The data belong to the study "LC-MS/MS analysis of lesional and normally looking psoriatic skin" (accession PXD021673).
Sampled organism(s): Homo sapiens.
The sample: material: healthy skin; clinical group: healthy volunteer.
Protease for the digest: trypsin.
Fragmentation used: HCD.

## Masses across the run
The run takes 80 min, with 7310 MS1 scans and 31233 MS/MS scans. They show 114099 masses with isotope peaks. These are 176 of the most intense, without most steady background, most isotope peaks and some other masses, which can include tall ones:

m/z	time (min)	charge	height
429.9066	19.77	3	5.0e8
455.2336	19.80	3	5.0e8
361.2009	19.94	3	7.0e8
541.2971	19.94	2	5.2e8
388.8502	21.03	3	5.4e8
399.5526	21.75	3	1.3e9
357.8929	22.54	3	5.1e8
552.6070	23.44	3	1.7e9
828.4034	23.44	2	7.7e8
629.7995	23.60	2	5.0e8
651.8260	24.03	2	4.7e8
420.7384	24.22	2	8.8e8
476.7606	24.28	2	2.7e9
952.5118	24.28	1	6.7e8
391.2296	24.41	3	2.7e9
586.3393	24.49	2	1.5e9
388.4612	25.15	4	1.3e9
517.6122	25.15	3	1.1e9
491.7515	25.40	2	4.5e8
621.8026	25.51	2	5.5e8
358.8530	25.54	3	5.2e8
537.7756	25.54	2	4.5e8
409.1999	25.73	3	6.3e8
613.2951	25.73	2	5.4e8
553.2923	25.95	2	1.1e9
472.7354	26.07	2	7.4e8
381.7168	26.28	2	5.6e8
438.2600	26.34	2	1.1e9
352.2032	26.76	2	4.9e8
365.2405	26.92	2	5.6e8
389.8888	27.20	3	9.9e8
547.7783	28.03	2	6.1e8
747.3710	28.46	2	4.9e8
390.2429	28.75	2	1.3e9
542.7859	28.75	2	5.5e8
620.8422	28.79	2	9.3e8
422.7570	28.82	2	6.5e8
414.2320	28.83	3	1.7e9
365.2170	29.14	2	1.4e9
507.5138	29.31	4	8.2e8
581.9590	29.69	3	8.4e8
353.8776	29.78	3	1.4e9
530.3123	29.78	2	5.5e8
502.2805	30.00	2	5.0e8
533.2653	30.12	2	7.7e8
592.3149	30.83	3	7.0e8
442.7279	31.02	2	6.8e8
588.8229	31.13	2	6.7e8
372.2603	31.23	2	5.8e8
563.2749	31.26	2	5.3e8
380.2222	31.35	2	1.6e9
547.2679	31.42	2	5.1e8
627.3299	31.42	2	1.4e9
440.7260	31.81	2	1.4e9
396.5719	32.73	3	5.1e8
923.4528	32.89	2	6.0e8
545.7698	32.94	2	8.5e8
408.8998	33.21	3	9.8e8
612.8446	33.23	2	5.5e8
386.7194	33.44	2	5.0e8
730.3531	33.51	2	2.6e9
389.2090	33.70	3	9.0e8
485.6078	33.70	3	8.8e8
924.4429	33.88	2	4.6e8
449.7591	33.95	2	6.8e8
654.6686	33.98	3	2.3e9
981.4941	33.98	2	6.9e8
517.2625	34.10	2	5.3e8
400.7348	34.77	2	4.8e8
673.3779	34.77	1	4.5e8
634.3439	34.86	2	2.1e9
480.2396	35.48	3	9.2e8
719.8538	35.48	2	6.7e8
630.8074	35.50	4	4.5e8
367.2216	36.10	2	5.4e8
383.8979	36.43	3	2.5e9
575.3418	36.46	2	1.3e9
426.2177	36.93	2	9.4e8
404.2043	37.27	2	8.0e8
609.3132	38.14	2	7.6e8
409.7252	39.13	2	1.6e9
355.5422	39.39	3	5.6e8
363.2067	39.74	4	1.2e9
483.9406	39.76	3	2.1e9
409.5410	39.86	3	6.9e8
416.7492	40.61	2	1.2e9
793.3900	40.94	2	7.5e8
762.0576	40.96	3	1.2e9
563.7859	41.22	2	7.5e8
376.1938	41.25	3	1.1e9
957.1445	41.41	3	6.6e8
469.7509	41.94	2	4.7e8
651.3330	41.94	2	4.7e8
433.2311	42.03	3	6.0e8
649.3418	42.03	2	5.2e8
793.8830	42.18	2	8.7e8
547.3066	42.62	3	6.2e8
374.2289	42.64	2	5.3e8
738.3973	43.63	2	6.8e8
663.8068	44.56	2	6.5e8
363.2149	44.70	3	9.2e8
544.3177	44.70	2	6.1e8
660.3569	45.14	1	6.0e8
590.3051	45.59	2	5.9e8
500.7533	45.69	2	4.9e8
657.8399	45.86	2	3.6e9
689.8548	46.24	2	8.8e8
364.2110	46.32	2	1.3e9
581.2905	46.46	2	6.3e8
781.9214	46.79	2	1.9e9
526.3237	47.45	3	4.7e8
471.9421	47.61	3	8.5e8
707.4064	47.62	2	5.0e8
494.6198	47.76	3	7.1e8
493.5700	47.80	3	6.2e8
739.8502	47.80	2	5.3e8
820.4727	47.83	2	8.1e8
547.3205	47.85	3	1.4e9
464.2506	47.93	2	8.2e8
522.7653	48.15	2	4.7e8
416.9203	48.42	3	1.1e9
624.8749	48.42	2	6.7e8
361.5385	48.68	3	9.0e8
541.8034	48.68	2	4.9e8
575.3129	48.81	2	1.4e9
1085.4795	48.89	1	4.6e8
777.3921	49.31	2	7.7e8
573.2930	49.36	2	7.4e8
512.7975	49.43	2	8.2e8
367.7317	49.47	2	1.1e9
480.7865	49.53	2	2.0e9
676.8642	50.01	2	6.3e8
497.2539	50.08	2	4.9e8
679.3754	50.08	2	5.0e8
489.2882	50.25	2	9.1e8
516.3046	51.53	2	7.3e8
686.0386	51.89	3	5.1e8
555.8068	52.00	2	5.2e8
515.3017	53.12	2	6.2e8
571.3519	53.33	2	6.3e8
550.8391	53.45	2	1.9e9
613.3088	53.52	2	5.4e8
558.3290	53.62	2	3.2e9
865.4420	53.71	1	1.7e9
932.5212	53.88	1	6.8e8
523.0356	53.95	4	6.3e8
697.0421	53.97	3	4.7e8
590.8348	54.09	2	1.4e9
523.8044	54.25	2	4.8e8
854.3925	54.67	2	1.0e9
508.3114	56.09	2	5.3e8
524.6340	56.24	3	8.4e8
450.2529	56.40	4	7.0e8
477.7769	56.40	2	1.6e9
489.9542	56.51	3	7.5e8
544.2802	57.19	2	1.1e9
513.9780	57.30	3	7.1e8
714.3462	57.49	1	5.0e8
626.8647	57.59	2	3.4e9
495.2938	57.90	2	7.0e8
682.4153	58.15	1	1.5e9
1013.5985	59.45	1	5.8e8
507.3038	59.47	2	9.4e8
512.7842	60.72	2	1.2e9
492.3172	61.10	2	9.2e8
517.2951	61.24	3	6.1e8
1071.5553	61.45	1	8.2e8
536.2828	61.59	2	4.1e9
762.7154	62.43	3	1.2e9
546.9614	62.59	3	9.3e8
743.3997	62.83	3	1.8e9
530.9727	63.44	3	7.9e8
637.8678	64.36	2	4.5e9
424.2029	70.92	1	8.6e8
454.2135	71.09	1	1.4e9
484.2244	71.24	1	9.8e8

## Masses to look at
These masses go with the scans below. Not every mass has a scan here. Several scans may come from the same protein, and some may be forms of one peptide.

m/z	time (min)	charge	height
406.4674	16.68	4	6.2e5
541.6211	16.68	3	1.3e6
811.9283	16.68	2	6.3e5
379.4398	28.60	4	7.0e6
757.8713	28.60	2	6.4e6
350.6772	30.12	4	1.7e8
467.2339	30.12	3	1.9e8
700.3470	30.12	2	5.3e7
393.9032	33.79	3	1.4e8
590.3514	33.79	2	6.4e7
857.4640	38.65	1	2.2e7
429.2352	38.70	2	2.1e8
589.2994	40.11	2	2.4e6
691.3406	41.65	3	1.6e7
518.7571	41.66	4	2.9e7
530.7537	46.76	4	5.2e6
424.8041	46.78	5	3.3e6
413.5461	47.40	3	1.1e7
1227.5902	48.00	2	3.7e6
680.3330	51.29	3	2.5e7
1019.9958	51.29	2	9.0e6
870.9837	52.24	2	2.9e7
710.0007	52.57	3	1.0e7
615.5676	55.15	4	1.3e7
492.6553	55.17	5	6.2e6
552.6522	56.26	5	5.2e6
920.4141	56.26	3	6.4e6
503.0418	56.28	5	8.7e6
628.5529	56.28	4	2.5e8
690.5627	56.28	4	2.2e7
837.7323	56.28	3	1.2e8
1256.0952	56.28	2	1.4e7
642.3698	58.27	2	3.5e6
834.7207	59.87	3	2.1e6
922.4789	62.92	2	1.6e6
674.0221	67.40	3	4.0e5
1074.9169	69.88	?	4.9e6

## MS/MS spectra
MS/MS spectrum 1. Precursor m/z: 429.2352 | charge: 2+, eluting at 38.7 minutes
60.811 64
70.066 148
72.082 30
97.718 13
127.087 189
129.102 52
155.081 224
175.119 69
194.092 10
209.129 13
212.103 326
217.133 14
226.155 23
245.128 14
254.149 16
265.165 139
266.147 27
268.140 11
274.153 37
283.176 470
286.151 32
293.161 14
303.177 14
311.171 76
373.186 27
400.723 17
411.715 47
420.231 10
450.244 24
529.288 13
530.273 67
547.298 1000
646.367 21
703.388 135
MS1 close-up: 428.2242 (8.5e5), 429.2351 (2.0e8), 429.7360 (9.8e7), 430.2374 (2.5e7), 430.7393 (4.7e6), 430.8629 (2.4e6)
Ranked matches: {"GPGVPFQR": "99%"}
From: Galectin-7 (LGALS7, P47929)
Fragment matches:
- imm. P, 70.066
- imm. V, 72.082
- a2, 127.087
- b2, 155.081
- y1, 175.119
- b3-H2O, 194.092
- b3, 212.103
- internal-PF-CO, 217.133
- internal-PF, 245.128
- internal-PGV, 254.149
- y4²⁺, 274.153
- a4, 283.176
- y2-NH3, 286.151
- b4-H2O, 293.161
- y2, 303.177
- b4, 311.171
- internal-PFQ, 373.186
- y7²⁺, 400.723
- prec-H2O²⁺, 420.231
- y3, 450.244
- y4-H2O, 529.288
- y4-NH3, 530.273
- y4, 547.298
- y5, 646.367
- y6, 703.388

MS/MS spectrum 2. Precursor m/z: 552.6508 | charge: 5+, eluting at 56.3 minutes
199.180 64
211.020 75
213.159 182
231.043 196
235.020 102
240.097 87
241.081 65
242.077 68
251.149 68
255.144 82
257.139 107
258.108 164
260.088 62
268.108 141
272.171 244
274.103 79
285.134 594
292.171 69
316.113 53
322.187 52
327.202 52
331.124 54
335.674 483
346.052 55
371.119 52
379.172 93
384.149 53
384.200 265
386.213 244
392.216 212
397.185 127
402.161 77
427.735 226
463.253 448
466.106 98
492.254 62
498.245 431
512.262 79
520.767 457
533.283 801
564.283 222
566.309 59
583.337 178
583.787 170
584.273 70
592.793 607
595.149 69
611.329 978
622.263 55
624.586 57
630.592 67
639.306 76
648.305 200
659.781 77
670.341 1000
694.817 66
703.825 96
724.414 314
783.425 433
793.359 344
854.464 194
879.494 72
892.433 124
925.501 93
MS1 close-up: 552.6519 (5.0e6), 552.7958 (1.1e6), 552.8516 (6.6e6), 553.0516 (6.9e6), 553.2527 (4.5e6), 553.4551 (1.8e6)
Ranked matches: {"FHVNLLC[Glutathione]GEEQGSDAALHFNPR": "85%"}
From: Galectin-7 (LGALS7, P47929)
Fragment matches:
- internal-EQ-H2O, 240.097
- internal-GSD-H2O, 242.077
- internal-LH, 251.149
- y2-NH3, 255.144
- a2, 257.139
- internal-EQ, 258.108
- internal-GSD, 260.088
- y2, 272.171
- internal-SDA, 274.103
- b2, 285.134
- internal-GEE, 316.113
- internal-ALH, 322.187
- internal-VNL, 327.202
- internal-GSDA, 331.124
- y5²⁺, 335.674
- b3, 384.200
- y3, 386.213
- y6²⁺, 392.216
- internal-EQGS, 402.161
- y7²⁺, 427.735
- y8²⁺, 463.253
- internal-C[Glutathione]G, 466.106
- b4, 498.245
- internal-LHFN, 512.262
- y9²⁺, 520.767
- y4, 533.283
- y10²⁺, 564.283
- a5, 583.337
- y11-H2O²⁺, 583.787
- y11²⁺, 592.793
- internal-C[Glutathione]GE, 595.149
- b5, 611.329
- y12-NH3²⁺, 648.305
- b9²⁺, 659.781
- y5, 670.341
- b6, 724.414
- y6, 783.425
- y7, 854.464
- y8, 925.501

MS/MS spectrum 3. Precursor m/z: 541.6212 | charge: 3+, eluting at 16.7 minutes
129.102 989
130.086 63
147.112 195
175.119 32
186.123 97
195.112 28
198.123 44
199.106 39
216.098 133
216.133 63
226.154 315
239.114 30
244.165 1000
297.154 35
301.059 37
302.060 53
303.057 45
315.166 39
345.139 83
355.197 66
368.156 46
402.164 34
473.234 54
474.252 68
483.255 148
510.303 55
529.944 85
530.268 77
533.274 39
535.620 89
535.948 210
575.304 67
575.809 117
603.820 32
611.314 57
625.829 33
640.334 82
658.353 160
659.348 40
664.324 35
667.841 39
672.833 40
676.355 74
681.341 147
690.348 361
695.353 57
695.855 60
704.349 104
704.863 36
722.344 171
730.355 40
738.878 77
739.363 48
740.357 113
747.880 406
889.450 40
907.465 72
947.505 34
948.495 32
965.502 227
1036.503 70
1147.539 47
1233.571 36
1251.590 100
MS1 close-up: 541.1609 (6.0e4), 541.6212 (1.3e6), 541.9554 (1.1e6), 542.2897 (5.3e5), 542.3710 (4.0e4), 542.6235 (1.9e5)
Ranked matches: {"KSQEGKPKEHTEPK": "99%"}
From: Calpastatin (CAST, P20810)
Fragment matches:
- y1-H2O, 129.102
- y1-NH3, 130.086
- y1, 147.112
- internal-GK, 186.123
- b2-H2O, 198.123
- b2-NH3, 199.106
- internal-SQ, 216.098
- b2, 216.133
- y2-H2O, 226.154
- internal-HT, 239.114
- y2, 244.165
- y5-H2O²⁺, 297.154
- internal-EGK, 315.166
- internal-SQE, 345.139
- y3-H2O, 355.197
- internal-EHT, 368.156
- internal-SQEG, 402.164
- b4, 473.234
- y4, 474.252
- y8²⁺, 483.255
- prec-H2O³⁺, 535.620
- prec-NH3³⁺, 535.948
- b10²⁺, 575.304
- y10²⁺, 575.809
- y5, 611.314
- b11²⁺, 625.829
- y11²⁺, 640.334
- b6, 658.353
- b12-H2O²⁺, 681.341
- b12²⁺, 690.348
- y12-H2O²⁺, 695.353
- y12-NH3²⁺, 695.855
- y6-H2O, 722.344
- b13-NH3²⁺, 730.355
- b13²⁺, 738.878
- y13-NH3²⁺, 739.363
- y6, 740.357
- y13²⁺, 747.880
- y8, 965.502

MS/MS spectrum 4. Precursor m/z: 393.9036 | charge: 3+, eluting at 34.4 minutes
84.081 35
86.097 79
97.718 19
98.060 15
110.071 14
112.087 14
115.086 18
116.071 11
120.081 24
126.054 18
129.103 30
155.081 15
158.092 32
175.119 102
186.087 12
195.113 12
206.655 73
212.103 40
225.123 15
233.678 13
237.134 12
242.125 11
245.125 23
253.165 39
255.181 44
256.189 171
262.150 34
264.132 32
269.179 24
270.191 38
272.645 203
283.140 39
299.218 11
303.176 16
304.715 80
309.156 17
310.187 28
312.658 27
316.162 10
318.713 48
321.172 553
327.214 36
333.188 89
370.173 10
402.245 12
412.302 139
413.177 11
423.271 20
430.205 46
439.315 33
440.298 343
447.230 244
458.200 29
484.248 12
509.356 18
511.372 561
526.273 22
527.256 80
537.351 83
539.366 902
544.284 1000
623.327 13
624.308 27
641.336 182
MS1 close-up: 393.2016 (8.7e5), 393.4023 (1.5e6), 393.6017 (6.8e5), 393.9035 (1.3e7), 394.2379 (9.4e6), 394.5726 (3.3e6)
Ranked matches: {"IRGLVPPNASR": "99%"}
From: Galectin-7 (LGALS7, P47929)
Fragment matches:
- imm. L/I, 86.097
- imm. R-NH3, 112.087
- y1-NH3, 158.092
- y1, 175.119
- internal-NA, 186.087
- internal-PP, 195.113
- internal-PN, 212.103
- y2-NH3, 245.125
- b2-NH3, 253.165
- y2, 262.150
- y5-NH3²⁺, 264.132
- b2, 270.191
- y5²⁺, 272.645
- internal-PNA, 283.140
- a3, 299.218
- internal-PPN, 309.156
- b3-NH3, 310.187
- y6-NH3²⁺, 312.658
- y3-NH3, 316.162
- b6²⁺, 318.713
- y6²⁺, 321.172
- b3, 327.214
- y3, 333.188
- internal-PNAS, 370.173
- a4, 412.302
- b4-NH3, 423.271
- y4-NH3, 430.205
- b4, 440.298
- y4, 447.230
- a5, 511.372
- y5-H2O, 526.273
- y5-NH3, 527.256
- b5, 539.366
- y5, 544.284
- y6-H2O, 623.327
- y6-NH3, 624.308
- y6, 641.336

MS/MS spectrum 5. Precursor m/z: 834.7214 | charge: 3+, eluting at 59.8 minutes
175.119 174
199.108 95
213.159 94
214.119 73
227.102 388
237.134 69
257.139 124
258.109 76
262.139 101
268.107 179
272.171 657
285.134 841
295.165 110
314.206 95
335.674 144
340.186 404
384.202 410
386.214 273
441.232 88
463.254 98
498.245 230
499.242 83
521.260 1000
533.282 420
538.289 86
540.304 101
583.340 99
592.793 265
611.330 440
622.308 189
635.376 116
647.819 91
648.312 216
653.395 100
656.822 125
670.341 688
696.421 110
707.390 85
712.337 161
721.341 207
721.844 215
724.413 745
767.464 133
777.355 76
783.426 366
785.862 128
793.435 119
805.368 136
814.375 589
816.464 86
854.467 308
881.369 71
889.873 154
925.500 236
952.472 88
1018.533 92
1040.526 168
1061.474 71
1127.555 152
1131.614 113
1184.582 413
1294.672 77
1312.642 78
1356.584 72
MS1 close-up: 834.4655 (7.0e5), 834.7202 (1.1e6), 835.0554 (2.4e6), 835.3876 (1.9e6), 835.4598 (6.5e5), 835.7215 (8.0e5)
Relative to scan 2, the neutral mass is about 257.08 Da lighter. Shared peaks include that scan's y4, y5, y5²⁺, y6, y7, y8, y8²⁺ and y11²⁺.
Ranked matches: {"FHVNLLC[Trioxidation]GEEQGSDAALHFNPR": "90%"}
From: Galectin-7 (LGALS7, P47929)
Fragment matches:
- y1, 175.119
- internal-VN, 214.119
- internal-HV, 237.134
- a2, 257.139
- internal-EQ, 258.109
- y2, 272.171
- b2, 285.134
- y5²⁺, 335.674
- b3, 384.202
- y3, 386.214
- y8²⁺, 463.254
- b4, 498.245
- y4, 533.282
- y11²⁺, 592.793
- b5, 611.330
- y12-H2O²⁺, 647.819
- y12-NH3²⁺, 648.312
- y12²⁺, 656.822
- y5, 670.341
- a6, 696.421
- b6-NH3, 707.390
- y13-H2O²⁺, 712.337
- y13²⁺, 721.341
- y13²⁺ M+1, 721.844
- b6, 724.413
- y14-NH3²⁺, 777.355
- y6, 783.426
- y14²⁺, 785.862
- y15-H2O²⁺, 805.368
- y15²⁺, 814.375
- y7, 854.467
- y16²⁺, 889.873
- y8, 925.500
- y9, 1040.526
- b9, 1061.474
- y10, 1127.555
- y11, 1184.582
- y12, 1312.642

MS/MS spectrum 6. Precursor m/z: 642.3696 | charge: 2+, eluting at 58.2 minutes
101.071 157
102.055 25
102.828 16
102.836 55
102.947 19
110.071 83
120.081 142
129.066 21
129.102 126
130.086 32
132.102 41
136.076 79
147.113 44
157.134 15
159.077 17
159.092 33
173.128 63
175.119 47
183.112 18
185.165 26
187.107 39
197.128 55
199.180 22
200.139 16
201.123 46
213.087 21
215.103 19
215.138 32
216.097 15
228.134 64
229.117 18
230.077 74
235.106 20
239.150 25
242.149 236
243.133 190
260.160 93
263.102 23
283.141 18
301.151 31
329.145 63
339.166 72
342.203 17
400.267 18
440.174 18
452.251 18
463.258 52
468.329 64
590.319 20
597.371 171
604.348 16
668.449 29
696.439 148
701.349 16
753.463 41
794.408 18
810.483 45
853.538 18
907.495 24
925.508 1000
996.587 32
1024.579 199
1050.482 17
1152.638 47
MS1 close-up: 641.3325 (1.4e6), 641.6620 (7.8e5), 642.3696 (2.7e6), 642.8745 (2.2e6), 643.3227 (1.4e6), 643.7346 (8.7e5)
Ranked matches: {"VRLVEVGGDVQL": "99%"}
From: Galectin-7 (LGALS7, P47929)
Fragment matches:
- imm. Q, 101.071
- imm. E, 102.055
- y1, 132.102
- internal-DV-CO, 187.107
- internal-VQ-CO, 200.139
- internal-VE-CO, 201.123
- internal-DV, 215.103
- internal-VQ, 228.134
- internal-VE, 229.117
- internal-GGD, 230.077
- b2-NH3, 239.150
- y2-H2O, 242.149
- y2-NH3, 243.133
- y2, 260.160
- internal-VGGD, 329.145
- y3-NH3, 342.203
- b9²⁺, 463.258
- b4, 468.329
- b5, 597.371
- a6, 668.449
- b6, 696.439
- b7, 753.463
- b8, 810.483
- b9-H2O, 907.495
- b9, 925.508
- a10, 996.587
- b10, 1024.579
- b11, 1152.638

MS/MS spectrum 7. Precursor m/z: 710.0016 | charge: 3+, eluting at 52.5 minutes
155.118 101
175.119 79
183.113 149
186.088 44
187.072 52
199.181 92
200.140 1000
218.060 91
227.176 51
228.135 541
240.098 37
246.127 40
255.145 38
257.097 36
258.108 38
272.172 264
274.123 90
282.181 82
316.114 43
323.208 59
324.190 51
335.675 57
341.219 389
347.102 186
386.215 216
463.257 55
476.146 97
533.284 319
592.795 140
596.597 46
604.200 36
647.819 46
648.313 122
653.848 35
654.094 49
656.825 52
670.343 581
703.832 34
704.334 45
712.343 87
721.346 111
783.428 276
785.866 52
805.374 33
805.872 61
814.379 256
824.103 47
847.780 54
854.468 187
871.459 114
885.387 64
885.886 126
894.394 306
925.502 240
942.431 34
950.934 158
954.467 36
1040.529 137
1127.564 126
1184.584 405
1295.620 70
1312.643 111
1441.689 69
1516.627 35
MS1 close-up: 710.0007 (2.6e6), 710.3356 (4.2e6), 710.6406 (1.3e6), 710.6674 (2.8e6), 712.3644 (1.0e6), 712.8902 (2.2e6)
Compared with scan 5, the neutral mass is about 374.16 Da lighter. The peaks in common include that scan's y10, y11, y11²⁺, y12, y12²⁺, y13²⁺, y14²⁺ and y15²⁺.
Ranked matches: {"NLLC[Carbamidomethyl]GEEQGSDAALHFNPR": "99%"}
From: Galectin-7 (LGALS7, P47929)
Fragment matches:
- y1, 175.119
- internal-QG, 186.088
- internal-GE, 187.072
- internal-LL-CO, 199.181
- a2, 200.140
- internal-C[Carbamidomethyl]G, 218.060
- internal-LL, 227.176
- b2, 228.135
- internal-EQ-H2O, 240.098
- internal-LC[Carbamidomethyl]-CO, 246.127
- y2-NH3, 255.145
- internal-EQ, 258.108
- y2, 272.172
- internal-LC[Carbamidomethyl], 274.123
- internal-GEE, 316.114
- b3-H2O, 323.208
- b3-NH3, 324.190
- y5²⁺, 335.675
- b3, 341.219
- internal-C[Carbamidomethyl]GE, 347.102
- y3, 386.215
- y8²⁺, 463.257
- internal-C[Carbamidomethyl]GEE, 476.146
- y4, 533.284
- y11²⁺, 592.795
- y16³⁺, 596.597
- y12-H2O²⁺, 647.819
- y12-NH3²⁺, 648.313
- y12²⁺, 656.825
- y5, 670.343
- y13-H2O²⁺, 712.343
- y13²⁺, 721.346
- y6, 783.428
- y14²⁺, 785.866
- y15-H2O²⁺, 805.374
- y15-NH3²⁺, 805.872
- y15²⁺, 814.379
- y7, 854.468
- y16-H2O²⁺, 885.387
- y16-NH3²⁺, 885.886
- y16²⁺, 894.394
- y8, 925.502
- y17-NH3²⁺, 942.431
- y17²⁺, 950.934
- y9, 1040.529
- y10, 1127.564
- y11, 1184.584
- y12-NH3, 1295.620
- y12, 1312.643
- y13, 1441.689

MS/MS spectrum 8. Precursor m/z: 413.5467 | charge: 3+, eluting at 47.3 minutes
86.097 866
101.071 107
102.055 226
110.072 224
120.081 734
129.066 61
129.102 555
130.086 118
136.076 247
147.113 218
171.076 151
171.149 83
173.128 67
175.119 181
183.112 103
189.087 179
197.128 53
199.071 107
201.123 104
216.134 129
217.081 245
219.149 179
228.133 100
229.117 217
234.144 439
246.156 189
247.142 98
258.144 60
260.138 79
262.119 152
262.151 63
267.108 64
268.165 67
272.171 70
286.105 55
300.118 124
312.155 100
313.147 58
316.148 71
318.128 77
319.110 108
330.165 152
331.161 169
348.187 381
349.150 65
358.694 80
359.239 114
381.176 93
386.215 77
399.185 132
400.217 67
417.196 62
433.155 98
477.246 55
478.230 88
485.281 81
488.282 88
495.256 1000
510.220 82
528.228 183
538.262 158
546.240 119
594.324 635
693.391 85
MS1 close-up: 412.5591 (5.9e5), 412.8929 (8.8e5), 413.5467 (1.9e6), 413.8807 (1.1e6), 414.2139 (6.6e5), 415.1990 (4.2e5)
Ranked matches: {"LDTSEVVFNSK": "99%"}
From: Galectin-7 (LGALS7, P47929)
Fragment matches:
- imm. L/I, 86.097
- imm. E, 102.055
- imm. F, 120.081
- y1-H2O, 129.102
- y1-NH3, 130.086
- y1, 147.113
- internal-TS-H2O, 171.076
- internal-TS, 189.087
- internal-DT-H2O, 199.071
- a2, 201.123
- y2-H2O, 216.134
- internal-DT, 217.081
- internal-VF-CO, 219.149
- b2, 229.117
- y2, 234.144
- internal-VF, 247.142
- internal-FN, 262.119
- internal-TSE-H2O, 300.118
- b3-H2O, 312.155
- internal-SEV, 316.148
- internal-TSE, 318.128
- b3, 330.165
- y3-NH3, 331.161
- y3, 348.187
- internal-FNS, 349.150
- b4-H2O, 399.185
- b4, 417.196
- internal-DTSE, 433.155
- y4-H2O, 477.246
- y4-NH3, 478.230
- y4, 495.256
- b5-H2O, 528.228
- b5, 546.240
- y5, 594.324
- y6, 693.391

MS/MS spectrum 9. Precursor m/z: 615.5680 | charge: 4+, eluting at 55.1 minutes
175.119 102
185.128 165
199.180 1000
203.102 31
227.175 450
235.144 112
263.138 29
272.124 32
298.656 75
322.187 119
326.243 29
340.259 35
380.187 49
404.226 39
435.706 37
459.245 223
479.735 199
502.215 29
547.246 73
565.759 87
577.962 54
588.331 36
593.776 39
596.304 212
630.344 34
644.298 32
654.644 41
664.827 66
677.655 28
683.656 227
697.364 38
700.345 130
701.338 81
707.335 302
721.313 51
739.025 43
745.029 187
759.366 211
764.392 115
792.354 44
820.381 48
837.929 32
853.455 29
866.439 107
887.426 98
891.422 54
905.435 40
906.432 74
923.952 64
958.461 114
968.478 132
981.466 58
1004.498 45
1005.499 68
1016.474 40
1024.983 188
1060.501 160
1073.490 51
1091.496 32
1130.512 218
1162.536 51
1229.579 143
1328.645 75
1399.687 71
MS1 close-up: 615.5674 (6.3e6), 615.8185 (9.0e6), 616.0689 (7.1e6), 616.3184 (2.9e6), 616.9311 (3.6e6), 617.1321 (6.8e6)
Ranked matches: {"LIIASDDGFKAVVGDAQYHHFR": "99%"}
From: Galectin-7 (LGALS7, P47929)
Fragment matches:
- y1, 175.119
- internal-IA, 185.128
- a2, 199.180
- b2, 227.175
- internal-VGD, 272.124
- y4²⁺, 298.656
- y2, 322.187
- b3, 340.259
- y5²⁺, 380.187
- internal-GFKA, 404.226
- y6-NH3²⁺, 435.706
- y3, 459.245
- y7²⁺, 479.735
- y9²⁺, 565.759
- y15³⁺, 577.962
- y4, 596.304
- y17³⁺, 654.644
- y11²⁺, 664.827
- y18³⁺, 683.656
- y12²⁺, 700.345
- y19³⁺, 707.335
- y20³⁺, 745.029
- y5, 759.366
- y13²⁺, 764.392
- y14²⁺, 837.929
- y15²⁺, 866.439
- y6, 887.426
- y16²⁺, 923.952
- y7, 958.461
- y17²⁺, 981.466
- y18-NH3²⁺, 1016.474
- y18²⁺, 1024.983
- y19²⁺, 1060.501
- y8, 1073.490
- y9, 1130.512
- y10, 1229.579
- y11, 1328.645
- y12, 1399.687

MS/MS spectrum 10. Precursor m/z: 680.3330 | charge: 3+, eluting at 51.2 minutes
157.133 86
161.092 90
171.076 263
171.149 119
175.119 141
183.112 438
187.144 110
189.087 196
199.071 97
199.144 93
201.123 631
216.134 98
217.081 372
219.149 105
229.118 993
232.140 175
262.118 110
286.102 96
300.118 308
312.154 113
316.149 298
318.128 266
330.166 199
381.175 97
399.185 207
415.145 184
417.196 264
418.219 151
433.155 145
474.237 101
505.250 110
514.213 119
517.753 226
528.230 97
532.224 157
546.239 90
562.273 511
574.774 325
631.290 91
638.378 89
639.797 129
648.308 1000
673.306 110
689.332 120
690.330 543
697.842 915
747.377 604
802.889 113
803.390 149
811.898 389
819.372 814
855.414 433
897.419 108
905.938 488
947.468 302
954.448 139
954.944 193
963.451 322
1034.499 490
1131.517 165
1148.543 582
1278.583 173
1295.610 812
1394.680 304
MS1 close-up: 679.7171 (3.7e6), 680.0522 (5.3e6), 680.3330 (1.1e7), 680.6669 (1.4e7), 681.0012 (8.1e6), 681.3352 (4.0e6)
Against scan 8, this peptide measures about 800.36 Da heavier. The peaks in common include scan 8's b2, b3, b4 and b5. Moved by the same mass: scan 8's y1 to 947.468 (y8 here), y2 to 1034.499 (y9 here), y3 to 1148.543 (y10 here), y4 to 1295.610 (y11 here), y5 to 1394.680 (y12 here).
Ranked matches: {"LDTSEVVFNSKEQGSWGR": "99%"}
From: Galectin-7 (LGALS7, P47929)
Fragment matches:
- internal-TS-CO, 161.092
- internal-TS-H2O, 171.076
- internal-VV-CO, 171.149
- y1, 175.119
- internal-TS, 189.087
- internal-DT-H2O, 199.071
- internal-VV, 199.144
- a2, 201.123
- internal-SK, 216.134
- internal-DT, 217.081
- b2, 229.118
- y2, 232.140
- internal-FN, 262.118
- internal-TSE-H2O, 300.118
- b3-H2O, 312.154
- internal-SEV, 316.149
- internal-TSE, 318.128
- b3, 330.166
- b4-H2O, 399.185
- b4, 417.196
- y3, 418.219
- internal-DTSE, 433.155
- y8²⁺, 474.237
- y4, 505.250
- y9²⁺, 517.753
- b5-H2O, 528.230
- b5, 546.239
- y5, 562.273
- y10²⁺, 574.774
- y11-NH3²⁺, 639.797
- y11²⁺, 648.308
- y6-NH3, 673.306
- y12-NH3²⁺, 689.332
- y6, 690.330
- y12²⁺, 697.842
- y13²⁺, 747.377
- y14-NH3²⁺, 803.390
- y14²⁺, 811.898
- y7, 819.372
- y15²⁺, 855.414
- y16-NH3²⁺, 897.419
- y16²⁺, 905.938
- y8, 947.468
- y17-H2O²⁺, 954.448
- y17-NH3²⁺, 954.944
- y17²⁺, 963.451
- y9, 1034.499
- y10-NH3, 1131.517
- y10, 1148.543
- y11-NH3, 1278.583
- y11, 1295.610
- y12, 1394.680

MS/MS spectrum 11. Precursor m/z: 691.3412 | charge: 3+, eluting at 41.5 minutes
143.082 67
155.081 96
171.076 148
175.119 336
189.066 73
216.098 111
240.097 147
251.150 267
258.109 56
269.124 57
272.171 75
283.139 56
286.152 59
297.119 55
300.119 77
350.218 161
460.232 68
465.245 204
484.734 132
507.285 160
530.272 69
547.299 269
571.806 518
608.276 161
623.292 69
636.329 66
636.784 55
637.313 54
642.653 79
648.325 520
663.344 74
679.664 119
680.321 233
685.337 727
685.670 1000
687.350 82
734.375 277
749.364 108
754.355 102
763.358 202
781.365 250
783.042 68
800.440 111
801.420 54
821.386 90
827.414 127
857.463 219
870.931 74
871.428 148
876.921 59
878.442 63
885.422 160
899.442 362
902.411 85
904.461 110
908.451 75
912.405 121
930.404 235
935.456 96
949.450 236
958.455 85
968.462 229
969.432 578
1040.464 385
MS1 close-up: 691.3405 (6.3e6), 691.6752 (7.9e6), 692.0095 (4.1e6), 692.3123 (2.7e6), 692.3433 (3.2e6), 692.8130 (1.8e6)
Ranked matches: {"EQGSWGREERGPGVPFQR": "99%"}
From: Galectin-7 (LGALS7, P47929)
Fragment matches:
- internal-GP, 155.081
- y1, 175.119
- b2-H2O, 240.097
- b2, 258.109
- y2-NH3, 286.152
- b3-H2O, 297.119
- y9²⁺, 507.285
- y4-NH3, 530.272
- y4, 547.299
- y10²⁺, 571.806
- b10²⁺, 608.276
- y11²⁺, 636.329
- b11²⁺, 636.784
- y17³⁺, 648.325
- prec-H2O³⁺, 685.337
- prec-NH3³⁺, 685.670
- y13-NH3²⁺, 734.375
- b14-H2O²⁺, 754.355
- b14²⁺, 763.358
- y7, 800.440
- y14-NH3²⁺, 827.414
- y8, 857.463
- y15-NH3²⁺, 870.931
- y15-NH3²⁺ M+1, 871.428
- b16²⁺, 885.422
- y16-NH3²⁺, 899.442
- a8, 902.411
- b8, 930.404
- b17²⁺, 949.450

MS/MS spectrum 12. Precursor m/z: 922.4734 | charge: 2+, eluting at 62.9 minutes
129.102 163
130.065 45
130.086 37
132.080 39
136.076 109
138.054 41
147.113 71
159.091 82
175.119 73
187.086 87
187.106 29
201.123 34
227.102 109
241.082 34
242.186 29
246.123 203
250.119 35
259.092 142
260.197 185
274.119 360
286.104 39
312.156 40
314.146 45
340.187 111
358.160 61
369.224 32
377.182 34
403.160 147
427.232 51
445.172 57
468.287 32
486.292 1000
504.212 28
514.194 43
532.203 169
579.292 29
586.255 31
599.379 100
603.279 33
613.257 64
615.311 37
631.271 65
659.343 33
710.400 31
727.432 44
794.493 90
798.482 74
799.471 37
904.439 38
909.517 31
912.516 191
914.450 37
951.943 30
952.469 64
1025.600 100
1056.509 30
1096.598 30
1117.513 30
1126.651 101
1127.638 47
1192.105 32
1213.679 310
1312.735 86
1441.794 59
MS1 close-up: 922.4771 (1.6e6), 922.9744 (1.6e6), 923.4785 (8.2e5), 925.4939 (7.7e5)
Ranked matches: {"SWEEVSTLNAQIPELK": "99%"}
From: C-type lectin domain family 4 member K (CD207, Q9UJ71)
Fragment matches:
- y1-H2O, 129.102
- y1-NH3, 130.086
- y1, 147.113
- imm. W, 159.091
- internal-VS, 187.106
- internal-PE, 227.102
- internal-EE-H2O, 241.082
- y2-H2O, 242.186
- a2, 246.123
- internal-EE, 259.092
- y2, 260.197
- b2, 274.119
- internal-NAQ, 314.146
- internal-IPE, 340.187
- internal-EEV, 358.160
- b3, 403.160
- internal-LNAQ, 427.232
- internal-WEE, 445.172
- y4-H2O, 468.287
- y4, 486.292
- a4, 504.212
- b4-H2O, 514.194
- b4, 532.203
- y5, 599.379
- a5, 603.279
- b5-H2O, 613.257
- b5, 631.271
- y6-NH3, 710.400
- y6, 727.432
- y7, 798.482
- y8, 912.516
- y9, 1025.600
- b10, 1117.513
- y10, 1126.651
- y11, 1213.679
- y12, 1312.735
- y13, 1441.794

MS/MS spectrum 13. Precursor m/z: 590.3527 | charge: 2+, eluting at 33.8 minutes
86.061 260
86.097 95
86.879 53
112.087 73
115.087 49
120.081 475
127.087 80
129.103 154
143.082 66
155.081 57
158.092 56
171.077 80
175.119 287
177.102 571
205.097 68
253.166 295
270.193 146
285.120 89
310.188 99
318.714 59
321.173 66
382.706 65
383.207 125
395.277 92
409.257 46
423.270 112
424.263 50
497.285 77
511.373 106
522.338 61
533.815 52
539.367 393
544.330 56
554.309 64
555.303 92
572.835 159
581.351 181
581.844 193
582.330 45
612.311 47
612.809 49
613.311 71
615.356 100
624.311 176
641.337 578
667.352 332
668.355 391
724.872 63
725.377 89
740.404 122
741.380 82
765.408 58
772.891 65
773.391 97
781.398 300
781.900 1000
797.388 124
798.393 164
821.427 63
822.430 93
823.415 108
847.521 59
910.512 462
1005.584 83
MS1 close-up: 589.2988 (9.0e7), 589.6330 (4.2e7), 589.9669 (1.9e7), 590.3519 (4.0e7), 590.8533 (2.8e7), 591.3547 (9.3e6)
Same neutral mass as scan 4, in a different charge state. The peaks in common include that scan's b2, b5, b6²⁺, y1, y6 and y6²⁺.
Ranked matches: {"IRGLVPPNASR": "99%"}
From: Galectin-7 (LGALS7, P47929)
Fragment matches:
- imm. L/I, 86.097
- imm. R-NH3, 112.087
- y1-NH3, 158.092
- y1, 175.119
- b2-NH3, 253.166
- b2, 270.193
- b3-NH3, 310.188
- b6²⁺, 318.714
- y6²⁺, 321.173
- b4-NH3, 423.270
- b8²⁺, 424.263
- a5, 511.373
- b5-NH3, 522.338
- y10²⁺, 533.815
- b5, 539.367
- prec-H2O²⁺, 581.351
- prec-NH3²⁺, 581.844
- y6-NH3, 624.311
- y6, 641.337
- y7, 740.404
- b8, 847.521
- y9, 910.512
- b10, 1005.584

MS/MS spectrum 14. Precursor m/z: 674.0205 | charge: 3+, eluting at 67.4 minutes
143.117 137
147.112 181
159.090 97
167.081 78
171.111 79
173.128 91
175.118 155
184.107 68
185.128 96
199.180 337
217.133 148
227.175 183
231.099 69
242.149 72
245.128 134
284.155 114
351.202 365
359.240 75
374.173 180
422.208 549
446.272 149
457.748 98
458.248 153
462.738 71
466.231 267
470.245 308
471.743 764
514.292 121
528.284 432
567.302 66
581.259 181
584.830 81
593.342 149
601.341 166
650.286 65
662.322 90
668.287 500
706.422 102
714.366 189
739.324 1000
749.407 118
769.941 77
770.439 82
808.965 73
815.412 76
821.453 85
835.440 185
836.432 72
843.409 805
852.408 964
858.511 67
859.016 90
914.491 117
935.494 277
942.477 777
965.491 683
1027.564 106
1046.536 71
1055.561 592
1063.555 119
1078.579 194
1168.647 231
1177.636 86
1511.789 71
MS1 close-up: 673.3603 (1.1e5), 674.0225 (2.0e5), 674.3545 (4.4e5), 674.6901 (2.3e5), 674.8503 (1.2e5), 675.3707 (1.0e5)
Ranked matches: {"QRGQPFEVLIIASDDGFK": "98%"}
From: Galectin-7 (LGALS7, P47929)
Fragment matches:
- y1, 147.112
- internal-IA, 185.128
- internal-LI-CO, 199.180
- internal-PF-CO, 217.133
- internal-LI, 227.175
- internal-PF, 245.128
- b5²⁺, 284.155
- y3, 351.202
- internal-PFE, 374.173
- b7²⁺, 422.208
- b8-H2O²⁺, 462.738
- y4, 466.231
- b4, 470.245
- b8²⁺, 471.743
- b9²⁺, 528.284
- b5, 567.302
- y5, 581.259
- b10²⁺, 584.830
- y6, 668.287
- b6, 714.366
- y7, 739.324
- a7, 815.412
- b7, 843.409
- y8, 852.408
- b8, 942.477
- y9, 965.491
- a9, 1027.564
- b9, 1055.561
- y10, 1078.579
- b10, 1168.647
- y11, 1177.636

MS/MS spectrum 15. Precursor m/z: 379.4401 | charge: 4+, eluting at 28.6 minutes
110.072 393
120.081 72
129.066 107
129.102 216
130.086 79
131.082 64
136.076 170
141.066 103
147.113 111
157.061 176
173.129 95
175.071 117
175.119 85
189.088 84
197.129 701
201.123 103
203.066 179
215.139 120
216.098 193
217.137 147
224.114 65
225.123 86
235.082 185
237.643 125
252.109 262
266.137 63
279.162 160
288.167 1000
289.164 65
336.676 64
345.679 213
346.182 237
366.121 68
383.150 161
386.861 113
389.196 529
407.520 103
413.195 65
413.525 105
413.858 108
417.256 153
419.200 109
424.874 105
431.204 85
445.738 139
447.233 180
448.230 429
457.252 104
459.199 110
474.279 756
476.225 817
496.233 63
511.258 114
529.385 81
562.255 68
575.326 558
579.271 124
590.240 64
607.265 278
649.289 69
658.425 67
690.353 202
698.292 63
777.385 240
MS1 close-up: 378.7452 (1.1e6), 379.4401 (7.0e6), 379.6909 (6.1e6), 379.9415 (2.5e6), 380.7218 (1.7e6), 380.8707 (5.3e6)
Ranked matches: {"ELNHMLSDTGNRK": "99%"}
From: Protein S100-A16 (S100A16, Q96FQ6)
Fragment matches:
- imm. H, 110.072
- y1-H2O, 129.102
- y1-NH3, 130.086
- y1, 147.113
- internal-LS-CO, 173.129
- internal-SD-CO, 175.071
- internal-LS, 201.123
- internal-SD, 203.066
- a2, 215.139
- internal-NH-CO, 224.114
- b2-H2O, 225.123
- y4²⁺, 237.643
- internal-NH, 252.109
- y5-H2O²⁺, 279.162
- y5²⁺, 288.167
- y6-H2O²⁺, 336.676
- y6²⁺, 345.679
- internal-NHM, 383.150
- y10³⁺, 386.861
- y7²⁺, 389.196
- b7²⁺, 413.195
- y3, 417.256
- y11³⁺, 424.874
- y8²⁺, 445.738
- y4-NH3, 457.252
- y4, 474.279
- b4-H2O, 476.225
- internal-LNHM, 496.233
- y9²⁺, 511.258
- y5, 575.326
- b5-H2O, 607.265
- y6, 690.353
- y7, 777.385

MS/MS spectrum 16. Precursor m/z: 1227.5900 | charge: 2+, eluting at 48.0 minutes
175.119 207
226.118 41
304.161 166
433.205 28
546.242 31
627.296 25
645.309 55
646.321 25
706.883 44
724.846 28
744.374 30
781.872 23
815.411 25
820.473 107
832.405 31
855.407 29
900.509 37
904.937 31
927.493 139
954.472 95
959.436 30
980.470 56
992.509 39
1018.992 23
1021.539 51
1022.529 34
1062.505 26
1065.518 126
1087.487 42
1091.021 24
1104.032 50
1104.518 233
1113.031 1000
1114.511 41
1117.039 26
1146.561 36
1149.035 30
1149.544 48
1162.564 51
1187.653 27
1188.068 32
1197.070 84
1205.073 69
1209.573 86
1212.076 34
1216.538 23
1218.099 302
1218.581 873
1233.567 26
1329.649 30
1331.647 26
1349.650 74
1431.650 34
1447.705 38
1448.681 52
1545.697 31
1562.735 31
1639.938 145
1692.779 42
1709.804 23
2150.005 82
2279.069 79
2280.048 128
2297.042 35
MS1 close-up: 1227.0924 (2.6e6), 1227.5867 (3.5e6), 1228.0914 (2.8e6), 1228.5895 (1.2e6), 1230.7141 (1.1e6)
Ranked matches: {"LDTSEVVFNSKEQGSWGREER with an M+1 precursor": "99%"}
From: Galectin-7 (LGALS7, P47929)
Fragment matches:
- y1, 175.119
- y2, 304.161
- y3, 433.205
- b5, 546.242
- b6-H2O, 627.296
- b6, 645.309
- y5, 646.321
- y12²⁺, 724.846
- b7, 744.374
- y13²⁺, 781.872
- y6, 832.405
- y14²⁺, 855.407
- y15²⁺, 904.937
- y16²⁺, 954.472
- y8-NH3, 959.436
- y17²⁺, 1018.992
- y18²⁺, 1062.505
- y9-NH3, 1087.487
- y19-H2O²⁺, 1104.032
- y9, 1104.518
- y19²⁺, 1113.031
- y10-NH3, 1216.538
- prec-H2O²⁺, 1218.099
- prec-NH3²⁺, 1218.581
- y10, 1233.567
- b12-H2O, 1331.647
- b12, 1349.650
- y12-NH3, 1431.650
- y12, 1448.681
- y13-NH3, 1545.697
- y13, 1562.735
- y14-NH3, 1692.779
- y14, 1709.804
- b19, 2150.005
- b20, 2279.069

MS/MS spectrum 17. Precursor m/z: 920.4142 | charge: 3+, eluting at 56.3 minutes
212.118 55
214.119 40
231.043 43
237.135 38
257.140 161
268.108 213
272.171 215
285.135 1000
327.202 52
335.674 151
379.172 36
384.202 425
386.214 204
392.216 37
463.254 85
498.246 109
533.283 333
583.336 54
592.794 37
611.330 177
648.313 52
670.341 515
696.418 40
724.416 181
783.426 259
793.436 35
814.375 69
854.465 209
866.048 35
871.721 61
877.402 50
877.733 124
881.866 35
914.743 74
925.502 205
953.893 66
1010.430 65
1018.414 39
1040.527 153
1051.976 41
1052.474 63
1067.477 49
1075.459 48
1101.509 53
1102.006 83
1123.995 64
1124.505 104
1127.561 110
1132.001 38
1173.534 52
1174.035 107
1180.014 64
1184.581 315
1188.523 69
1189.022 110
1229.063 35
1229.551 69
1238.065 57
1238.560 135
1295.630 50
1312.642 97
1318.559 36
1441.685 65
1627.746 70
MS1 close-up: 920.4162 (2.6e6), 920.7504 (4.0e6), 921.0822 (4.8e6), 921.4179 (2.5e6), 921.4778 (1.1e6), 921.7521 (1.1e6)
The same neutral mass as scan 2, in a different charge state and at about the same time. The peaks in common include scan 2's y5, y5²⁺, y6, y6²⁺, y7, y8, y8²⁺ and y11²⁺.
Ranked matches: {"FHVNLLC[Glutathione]GEEQGSDAALHFNPR": "90%"}
From: Galectin-7 (LGALS7, P47929)
Fragment matches:
- internal-VN, 214.119
- internal-HV, 237.135
- a2, 257.140
- y2, 272.171
- b2, 285.135
- internal-VNL, 327.202
- y5²⁺, 335.674
- b3, 384.202
- y3, 386.214
- y6²⁺, 392.216
- y8²⁺, 463.254
- b4, 498.246
- y4, 533.283
- a5, 583.336
- y11²⁺, 592.794
- b5, 611.330
- y12-NH3²⁺, 648.313
- y5, 670.341
- a6, 696.418
- b6, 724.416
- y6, 783.426
- y15²⁺, 814.375
- y7, 854.465
- prec-NH3³⁺, 914.743
- y8, 925.502
- y16²⁺, 1018.414
- y9, 1040.527
- y10, 1127.561
- y19-NH3²⁺, 1180.014
- y11, 1184.581
- y19²⁺, 1188.523
- y19²⁺ M+1, 1189.022
- y20-NH3²⁺, 1229.551
- y20²⁺, 1238.065
- y20²⁺ M+1, 1238.560
- y12, 1312.642
- b9, 1318.559
- y13, 1441.685
- y15, 1627.746

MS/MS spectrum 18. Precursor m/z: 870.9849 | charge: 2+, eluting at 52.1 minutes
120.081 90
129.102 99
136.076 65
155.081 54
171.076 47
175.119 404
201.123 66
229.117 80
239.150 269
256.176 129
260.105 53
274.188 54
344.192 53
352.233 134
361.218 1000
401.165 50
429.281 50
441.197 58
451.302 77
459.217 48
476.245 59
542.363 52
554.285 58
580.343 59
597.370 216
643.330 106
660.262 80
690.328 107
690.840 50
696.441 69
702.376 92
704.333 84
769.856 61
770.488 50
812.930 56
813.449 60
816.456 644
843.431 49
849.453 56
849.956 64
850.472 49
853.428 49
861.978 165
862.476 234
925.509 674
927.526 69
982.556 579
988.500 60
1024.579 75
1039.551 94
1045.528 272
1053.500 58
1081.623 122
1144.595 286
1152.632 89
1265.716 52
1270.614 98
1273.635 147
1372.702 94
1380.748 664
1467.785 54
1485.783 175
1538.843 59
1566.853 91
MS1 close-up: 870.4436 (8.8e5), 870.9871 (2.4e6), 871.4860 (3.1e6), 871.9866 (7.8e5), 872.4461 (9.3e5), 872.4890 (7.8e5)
Compared with scan 6, this peptide measures about 457.23 Da heavier. Recurring here: that scan's b5, b6, b9, b10 and b11.
Ranked matches: {"VRLVEVGGDVQLDSVR": "99%"}
From: Galectin-7 (LGALS7, P47929)
Fragment matches:
- y1, 175.119
- internal-VE-CO, 201.123
- internal-VE, 229.117
- b2-NH3, 239.150
- b2, 256.176
- y2, 274.188
- y3-NH3, 344.192
- b3-NH3, 352.233
- y3, 361.218
- b4-NH3, 451.302
- y4-NH3, 459.217
- y4, 476.245
- b5-NH3, 580.343
- b5, 597.370
- b6, 696.441
- y15-NH3²⁺, 812.930
- y7, 816.456
- prec-H2O²⁺, 861.978
- prec-NH3²⁺, 862.476
- b9, 925.509
- y9, 988.500
- b10, 1024.579
- y10, 1045.528
- y11, 1144.595
- b11, 1152.632
- b12, 1265.716
- y12, 1273.635
- y13, 1372.702
- b13, 1380.748
- b14, 1467.785
- y14, 1485.783
- a15, 1538.843
- b15, 1566.853

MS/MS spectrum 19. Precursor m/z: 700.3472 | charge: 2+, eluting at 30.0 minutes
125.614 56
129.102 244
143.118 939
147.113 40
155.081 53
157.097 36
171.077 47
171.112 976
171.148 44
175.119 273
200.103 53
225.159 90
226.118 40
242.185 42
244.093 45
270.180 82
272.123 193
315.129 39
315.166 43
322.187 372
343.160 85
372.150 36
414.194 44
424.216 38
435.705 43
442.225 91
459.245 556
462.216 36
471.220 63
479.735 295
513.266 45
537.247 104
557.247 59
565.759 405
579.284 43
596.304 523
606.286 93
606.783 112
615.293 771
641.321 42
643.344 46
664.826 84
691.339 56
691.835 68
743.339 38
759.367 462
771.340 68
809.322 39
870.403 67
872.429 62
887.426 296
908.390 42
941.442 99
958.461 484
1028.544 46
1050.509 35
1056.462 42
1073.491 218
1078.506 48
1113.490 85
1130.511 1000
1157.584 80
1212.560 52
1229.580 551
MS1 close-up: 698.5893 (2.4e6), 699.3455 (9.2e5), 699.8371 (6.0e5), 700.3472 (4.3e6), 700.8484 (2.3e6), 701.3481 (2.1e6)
Against scan 9, the neutral mass is about 1059.56 Da lighter. Recurring here: scan 9's y6, y7, y7²⁺, y8, y9, y9²⁺, y10 and y11²⁺.
Ranked matches: {"AVVGDAQYHHFR": "99%"}
From: Galectin-7 (LGALS7, P47929)
Fragment matches:
- internal-VG-CO, 129.102
- a2, 143.118
- internal-VG, 157.097
- b2, 171.112
- y1, 175.119
- internal-AQ, 200.103
- a3, 242.185
- internal-GDA, 244.093
- b3, 270.180
- internal-VGD, 272.123
- internal-DAQ, 315.129
- y2, 322.187
- internal-VGDA, 343.160
- internal-GDAQ, 372.150
- b5-H2O, 424.216
- y6-NH3²⁺, 435.705
- b5, 442.225
- y3, 459.245
- y7²⁺, 479.735
- b6, 513.266
- y8²⁺, 537.247
- y9-NH3²⁺, 557.247
- y9²⁺, 565.759
- y4, 596.304
- y10-H2O²⁺, 606.286
- y10-NH3²⁺, 606.783
- y10²⁺, 615.293
- b7, 641.321
- y11²⁺, 664.826
- prec-H2O²⁺, 691.339
- prec-NH3²⁺, 691.835
- y5, 759.367
- y6-NH3, 870.403
- y6, 887.426
- b9, 941.442
- y7, 958.461
- a10, 1050.509
- y8-NH3, 1056.462
- y8, 1073.491
- b10, 1078.506
- y9-NH3, 1113.490
- y9, 1130.511
- y10-NH3, 1212.560
- y10, 1229.580

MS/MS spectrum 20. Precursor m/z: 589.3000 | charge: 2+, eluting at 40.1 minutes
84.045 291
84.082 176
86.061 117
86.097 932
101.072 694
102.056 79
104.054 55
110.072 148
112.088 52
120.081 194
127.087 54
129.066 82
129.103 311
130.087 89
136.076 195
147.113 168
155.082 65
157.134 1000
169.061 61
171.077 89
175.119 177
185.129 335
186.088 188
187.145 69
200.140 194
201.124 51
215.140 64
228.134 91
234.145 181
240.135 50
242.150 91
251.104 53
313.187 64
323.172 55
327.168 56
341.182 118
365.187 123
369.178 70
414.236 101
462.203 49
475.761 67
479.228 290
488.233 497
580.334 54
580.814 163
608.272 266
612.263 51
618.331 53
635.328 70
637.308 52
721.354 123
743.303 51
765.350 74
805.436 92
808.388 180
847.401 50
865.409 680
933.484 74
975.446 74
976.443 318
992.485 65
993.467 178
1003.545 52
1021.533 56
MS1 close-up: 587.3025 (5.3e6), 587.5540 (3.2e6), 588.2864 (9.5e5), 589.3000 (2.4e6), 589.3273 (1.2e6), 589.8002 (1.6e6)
Ranked matches: {"ALQGSLENMSK": "99%"}
From: C-type lectin domain family 4 member K (CD207, Q9UJ71)
Fragment matches:
- imm. E-H2O, 84.045
- imm. K-NH3, 84.082
- imm. L/I, 86.097
- imm. Q, 101.072
- imm. E, 102.056
- imm. M, 104.054
- y1-H2O, 129.103
- y1-NH3, 130.087
- y1, 147.113
- a2, 157.134
- b2, 185.129
- internal-QG, 186.088
- internal-SL, 201.124
- y2, 234.145
- internal-LQ, 242.150
- b3, 313.187
- y3, 365.187
- y4-NH3, 462.203
- y4, 479.228
- y9-H2O²⁺, 488.233
- y5, 608.272
- y6, 721.354
- y7, 808.388
- y8-H2O, 847.401
- y8, 865.409
- y9-NH3, 976.443
- y9, 993.467

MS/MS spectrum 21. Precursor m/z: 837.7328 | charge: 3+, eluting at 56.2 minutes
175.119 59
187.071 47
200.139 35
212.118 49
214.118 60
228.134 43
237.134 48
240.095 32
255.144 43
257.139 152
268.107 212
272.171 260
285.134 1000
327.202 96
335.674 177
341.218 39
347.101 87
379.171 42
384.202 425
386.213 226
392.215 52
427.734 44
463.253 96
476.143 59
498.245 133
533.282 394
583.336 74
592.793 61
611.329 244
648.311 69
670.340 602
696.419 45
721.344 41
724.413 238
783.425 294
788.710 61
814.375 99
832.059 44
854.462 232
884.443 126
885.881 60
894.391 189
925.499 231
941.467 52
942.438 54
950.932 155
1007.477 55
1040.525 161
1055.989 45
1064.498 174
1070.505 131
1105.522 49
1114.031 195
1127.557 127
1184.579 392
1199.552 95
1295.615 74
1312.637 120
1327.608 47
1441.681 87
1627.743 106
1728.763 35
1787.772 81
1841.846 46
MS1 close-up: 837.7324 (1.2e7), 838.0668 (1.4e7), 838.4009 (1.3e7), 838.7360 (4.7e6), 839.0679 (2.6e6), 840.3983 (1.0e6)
Relative to scan 5, this peptide measures about 9.03 Da heavier. Shared peaks include scan 5's y8²⁺, y9, y10, y11, y11²⁺, y12, y13²⁺ and y15²⁺. Moved by the same mass, divided by the ion's charge: scan 5's b9 to 1070.505, y16²⁺ to 894.391.
Ranked matches: {"FHVNLLC[Carbamidomethyl]GEEQGSDAALHFNPR": "99%"}
From: Galectin-7 (LGALS7, P47929)
Fragment matches:
- y1, 175.119
- internal-GE, 187.071
- internal-NL-CO, 200.139
- internal-VN, 214.118
- internal-NL, 228.134
- internal-HV, 237.134
- y2-NH3, 255.144
- a2, 257.139
- y2, 272.171
- b2, 285.134
- internal-VNL, 327.202
- y5²⁺, 335.674
- internal-NLL, 341.218
- internal-C[Carbamidomethyl]GE, 347.101
- b3, 384.202
- y3, 386.213
- y6²⁺, 392.215
- y7²⁺, 427.734
- y8²⁺, 463.253
- internal-C[Carbamidomethyl]GEE, 476.143
- b4, 498.245
- y4, 533.282
- a5, 583.336
- y11²⁺, 592.793
- b5, 611.329
- y12-NH3²⁺, 648.311
- y5, 670.340
- a6, 696.419
- y13²⁺, 721.344
- b6, 724.413
- y6, 783.425
- y21³⁺, 788.710
- y15²⁺, 814.375
- prec-NH3³⁺, 832.059
- y7, 854.462
- b7, 884.443
- y16-NH3²⁺, 885.881
- y16²⁺, 894.391
- y8, 925.499
- b8, 941.467
- y17²⁺, 950.932
- y18²⁺, 1007.477
- y9, 1040.525
- y19-NH3²⁺, 1055.989
- y19²⁺, 1064.498
- b9, 1070.505
- y20-NH3²⁺, 1105.522
- y20²⁺, 1114.031
- y10, 1127.557
- y11, 1184.579
- b10, 1199.552
- y12-NH3, 1295.615
- y12, 1312.637
- b11, 1327.608
- y13, 1441.681
- y15, 1627.743
- b16, 1728.763
- y16, 1787.772
- b17, 1841.846

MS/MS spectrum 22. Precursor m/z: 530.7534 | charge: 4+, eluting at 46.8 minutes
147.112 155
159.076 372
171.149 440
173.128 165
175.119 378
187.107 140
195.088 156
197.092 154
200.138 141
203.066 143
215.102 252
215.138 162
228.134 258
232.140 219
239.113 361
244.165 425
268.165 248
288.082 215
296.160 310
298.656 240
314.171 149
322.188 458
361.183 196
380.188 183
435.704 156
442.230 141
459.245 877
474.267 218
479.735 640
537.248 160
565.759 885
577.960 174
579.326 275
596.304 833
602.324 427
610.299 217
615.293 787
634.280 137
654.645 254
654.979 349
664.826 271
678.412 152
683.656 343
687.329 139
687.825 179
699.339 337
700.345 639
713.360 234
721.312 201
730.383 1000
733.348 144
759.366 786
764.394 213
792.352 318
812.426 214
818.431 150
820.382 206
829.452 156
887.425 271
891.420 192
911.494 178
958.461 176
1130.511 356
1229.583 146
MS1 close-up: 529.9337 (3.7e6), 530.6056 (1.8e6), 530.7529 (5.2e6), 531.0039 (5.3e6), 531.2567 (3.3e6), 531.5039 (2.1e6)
Compared with scan 9, the neutral mass is about 339.26 Da lighter. Shared peaks include scan 9's y9²⁺, y10, y11²⁺, y12²⁺, y13²⁺, y15³⁺, y17³⁺ and y18³⁺.
Ranked matches: {"ASDDGFKAVVGDAQYHHFR": "99%"}
From: Galectin-7 (LGALS7, P47929)
Fragment matches:
- b2, 159.076
- y1, 175.119
- internal-KA, 200.138
- internal-SD, 203.066
- internal-DDG, 288.082
- y4²⁺, 298.656
- y2, 322.188
- y5²⁺, 380.188
- y6-NH3²⁺, 435.704
- y3, 459.245
- y7²⁺, 479.735
- y8²⁺, 537.248
- y9²⁺, 565.759
- y15³⁺, 577.960
- y4, 596.304
- y10²⁺, 615.293
- y17³⁺, 654.645
- y17³⁺ M+1, 654.979
- y11²⁺, 664.826
- y18³⁺, 683.656
- y12²⁺, 700.345
- b7, 721.312
- y5, 759.366
- y13²⁺, 764.394
- b8, 792.352
- y6, 887.425
- b9, 891.420
- y7, 958.461
- y9, 1130.511
- y10, 1229.583

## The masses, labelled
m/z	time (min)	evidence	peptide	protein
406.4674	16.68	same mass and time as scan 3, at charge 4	KSQEGKPKEHTEPK	CAST
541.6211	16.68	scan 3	KSQEGKPKEHTEPK	CAST
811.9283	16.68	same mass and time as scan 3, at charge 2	KSQEGKPKEHTEPK	CAST
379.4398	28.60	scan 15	ELNHMLSDTGNRK	S100A16
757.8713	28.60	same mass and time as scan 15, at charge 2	ELNHMLSDTGNRK	S100A16
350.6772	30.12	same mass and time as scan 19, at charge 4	AVVGDAQYHHFR	LGALS7
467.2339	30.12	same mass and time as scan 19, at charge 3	AVVGDAQYHHFR	LGALS7
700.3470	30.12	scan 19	AVVGDAQYHHFR	LGALS7
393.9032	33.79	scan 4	IRGLVPPNASR	LGALS7
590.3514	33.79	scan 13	IRGLVPPNASR	LGALS7
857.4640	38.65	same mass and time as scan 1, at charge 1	GPGVPFQR	LGALS7
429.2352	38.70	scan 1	GPGVPFQR	LGALS7
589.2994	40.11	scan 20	ALQGSLENMSK	CD207
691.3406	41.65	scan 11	EQGSWGREERGPGVPFQR	LGALS7
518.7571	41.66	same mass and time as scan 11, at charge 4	EQGSWGREERGPGVPFQR	LGALS7
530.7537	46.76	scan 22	ASDDGFKAVVGDAQYHHFR	LGALS7
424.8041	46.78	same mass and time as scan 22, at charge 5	ASDDGFKAVVGDAQYHHFR	LGALS7
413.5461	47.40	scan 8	LDTSEVVFNSK	LGALS7
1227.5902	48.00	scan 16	LDTSEVVFNSKEQGSWGREER with an M+1 precursor	LGALS7
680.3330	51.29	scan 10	LDTSEVVFNSKEQGSWGR	LGALS7
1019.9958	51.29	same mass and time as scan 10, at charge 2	LDTSEVVFNSKEQGSWGR	LGALS7
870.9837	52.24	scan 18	VRLVEVGGDVQLDSVR	LGALS7
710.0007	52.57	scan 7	NLLC[Carbamidomethyl]GEEQGSDAALHFNPR	LGALS7
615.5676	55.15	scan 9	LIIASDDGFKAVVGDAQYHHFR	LGALS7
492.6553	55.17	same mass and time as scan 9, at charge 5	LIIASDDGFKAVVGDAQYHHFR	LGALS7
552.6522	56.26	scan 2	FHVNLLC[Glutathione]GEEQGSDAALHFNPR	LGALS7
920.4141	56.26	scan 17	FHVNLLC[Glutathione]GEEQGSDAALHFNPR	LGALS7
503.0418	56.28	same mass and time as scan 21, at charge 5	FHVNLLC[Carbamidomethyl]GEEQGSDAALHFNPR	LGALS7
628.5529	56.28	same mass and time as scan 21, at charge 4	FHVNLLC[Carbamidomethyl]GEEQGSDAALHFNPR	LGALS7
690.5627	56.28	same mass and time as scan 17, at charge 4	FHVNLLC[Glutathione]GEEQGSDAALHFNPR	LGALS7
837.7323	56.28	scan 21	FHVNLLC[Carbamidomethyl]GEEQGSDAALHFNPR	LGALS7
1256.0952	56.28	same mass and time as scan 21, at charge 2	FHVNLLC[Carbamidomethyl]GEEQGSDAALHFNPR	LGALS7
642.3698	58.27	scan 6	VRLVEVGGDVQL	LGALS7
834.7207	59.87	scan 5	FHVNLLC[Trioxidation]GEEQGSDAALHFNPR	LGALS7
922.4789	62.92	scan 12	SWEEVSTLNAQIPELK	CD207
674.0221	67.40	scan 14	QRGQPFEVLIIASDDGFK	LGALS7
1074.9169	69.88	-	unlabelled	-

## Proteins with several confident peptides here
- Scans 1, 2, 4, 5, 6, 7, 8, 9, 10, 11, 13, 14, 16, 17, 18, 19, 21 and 22: 14 peptides of Galectin-7 (LGALS7, P47929). These scans cover residues 22-111 and 119-134 of its 136 residues.
- Scans 12 and 20: 2 peptides of C-type lectin domain family 4 member K (CD207, Q9UJ71). These scans cover residues 143-158 and 173-183 of its 328 residues.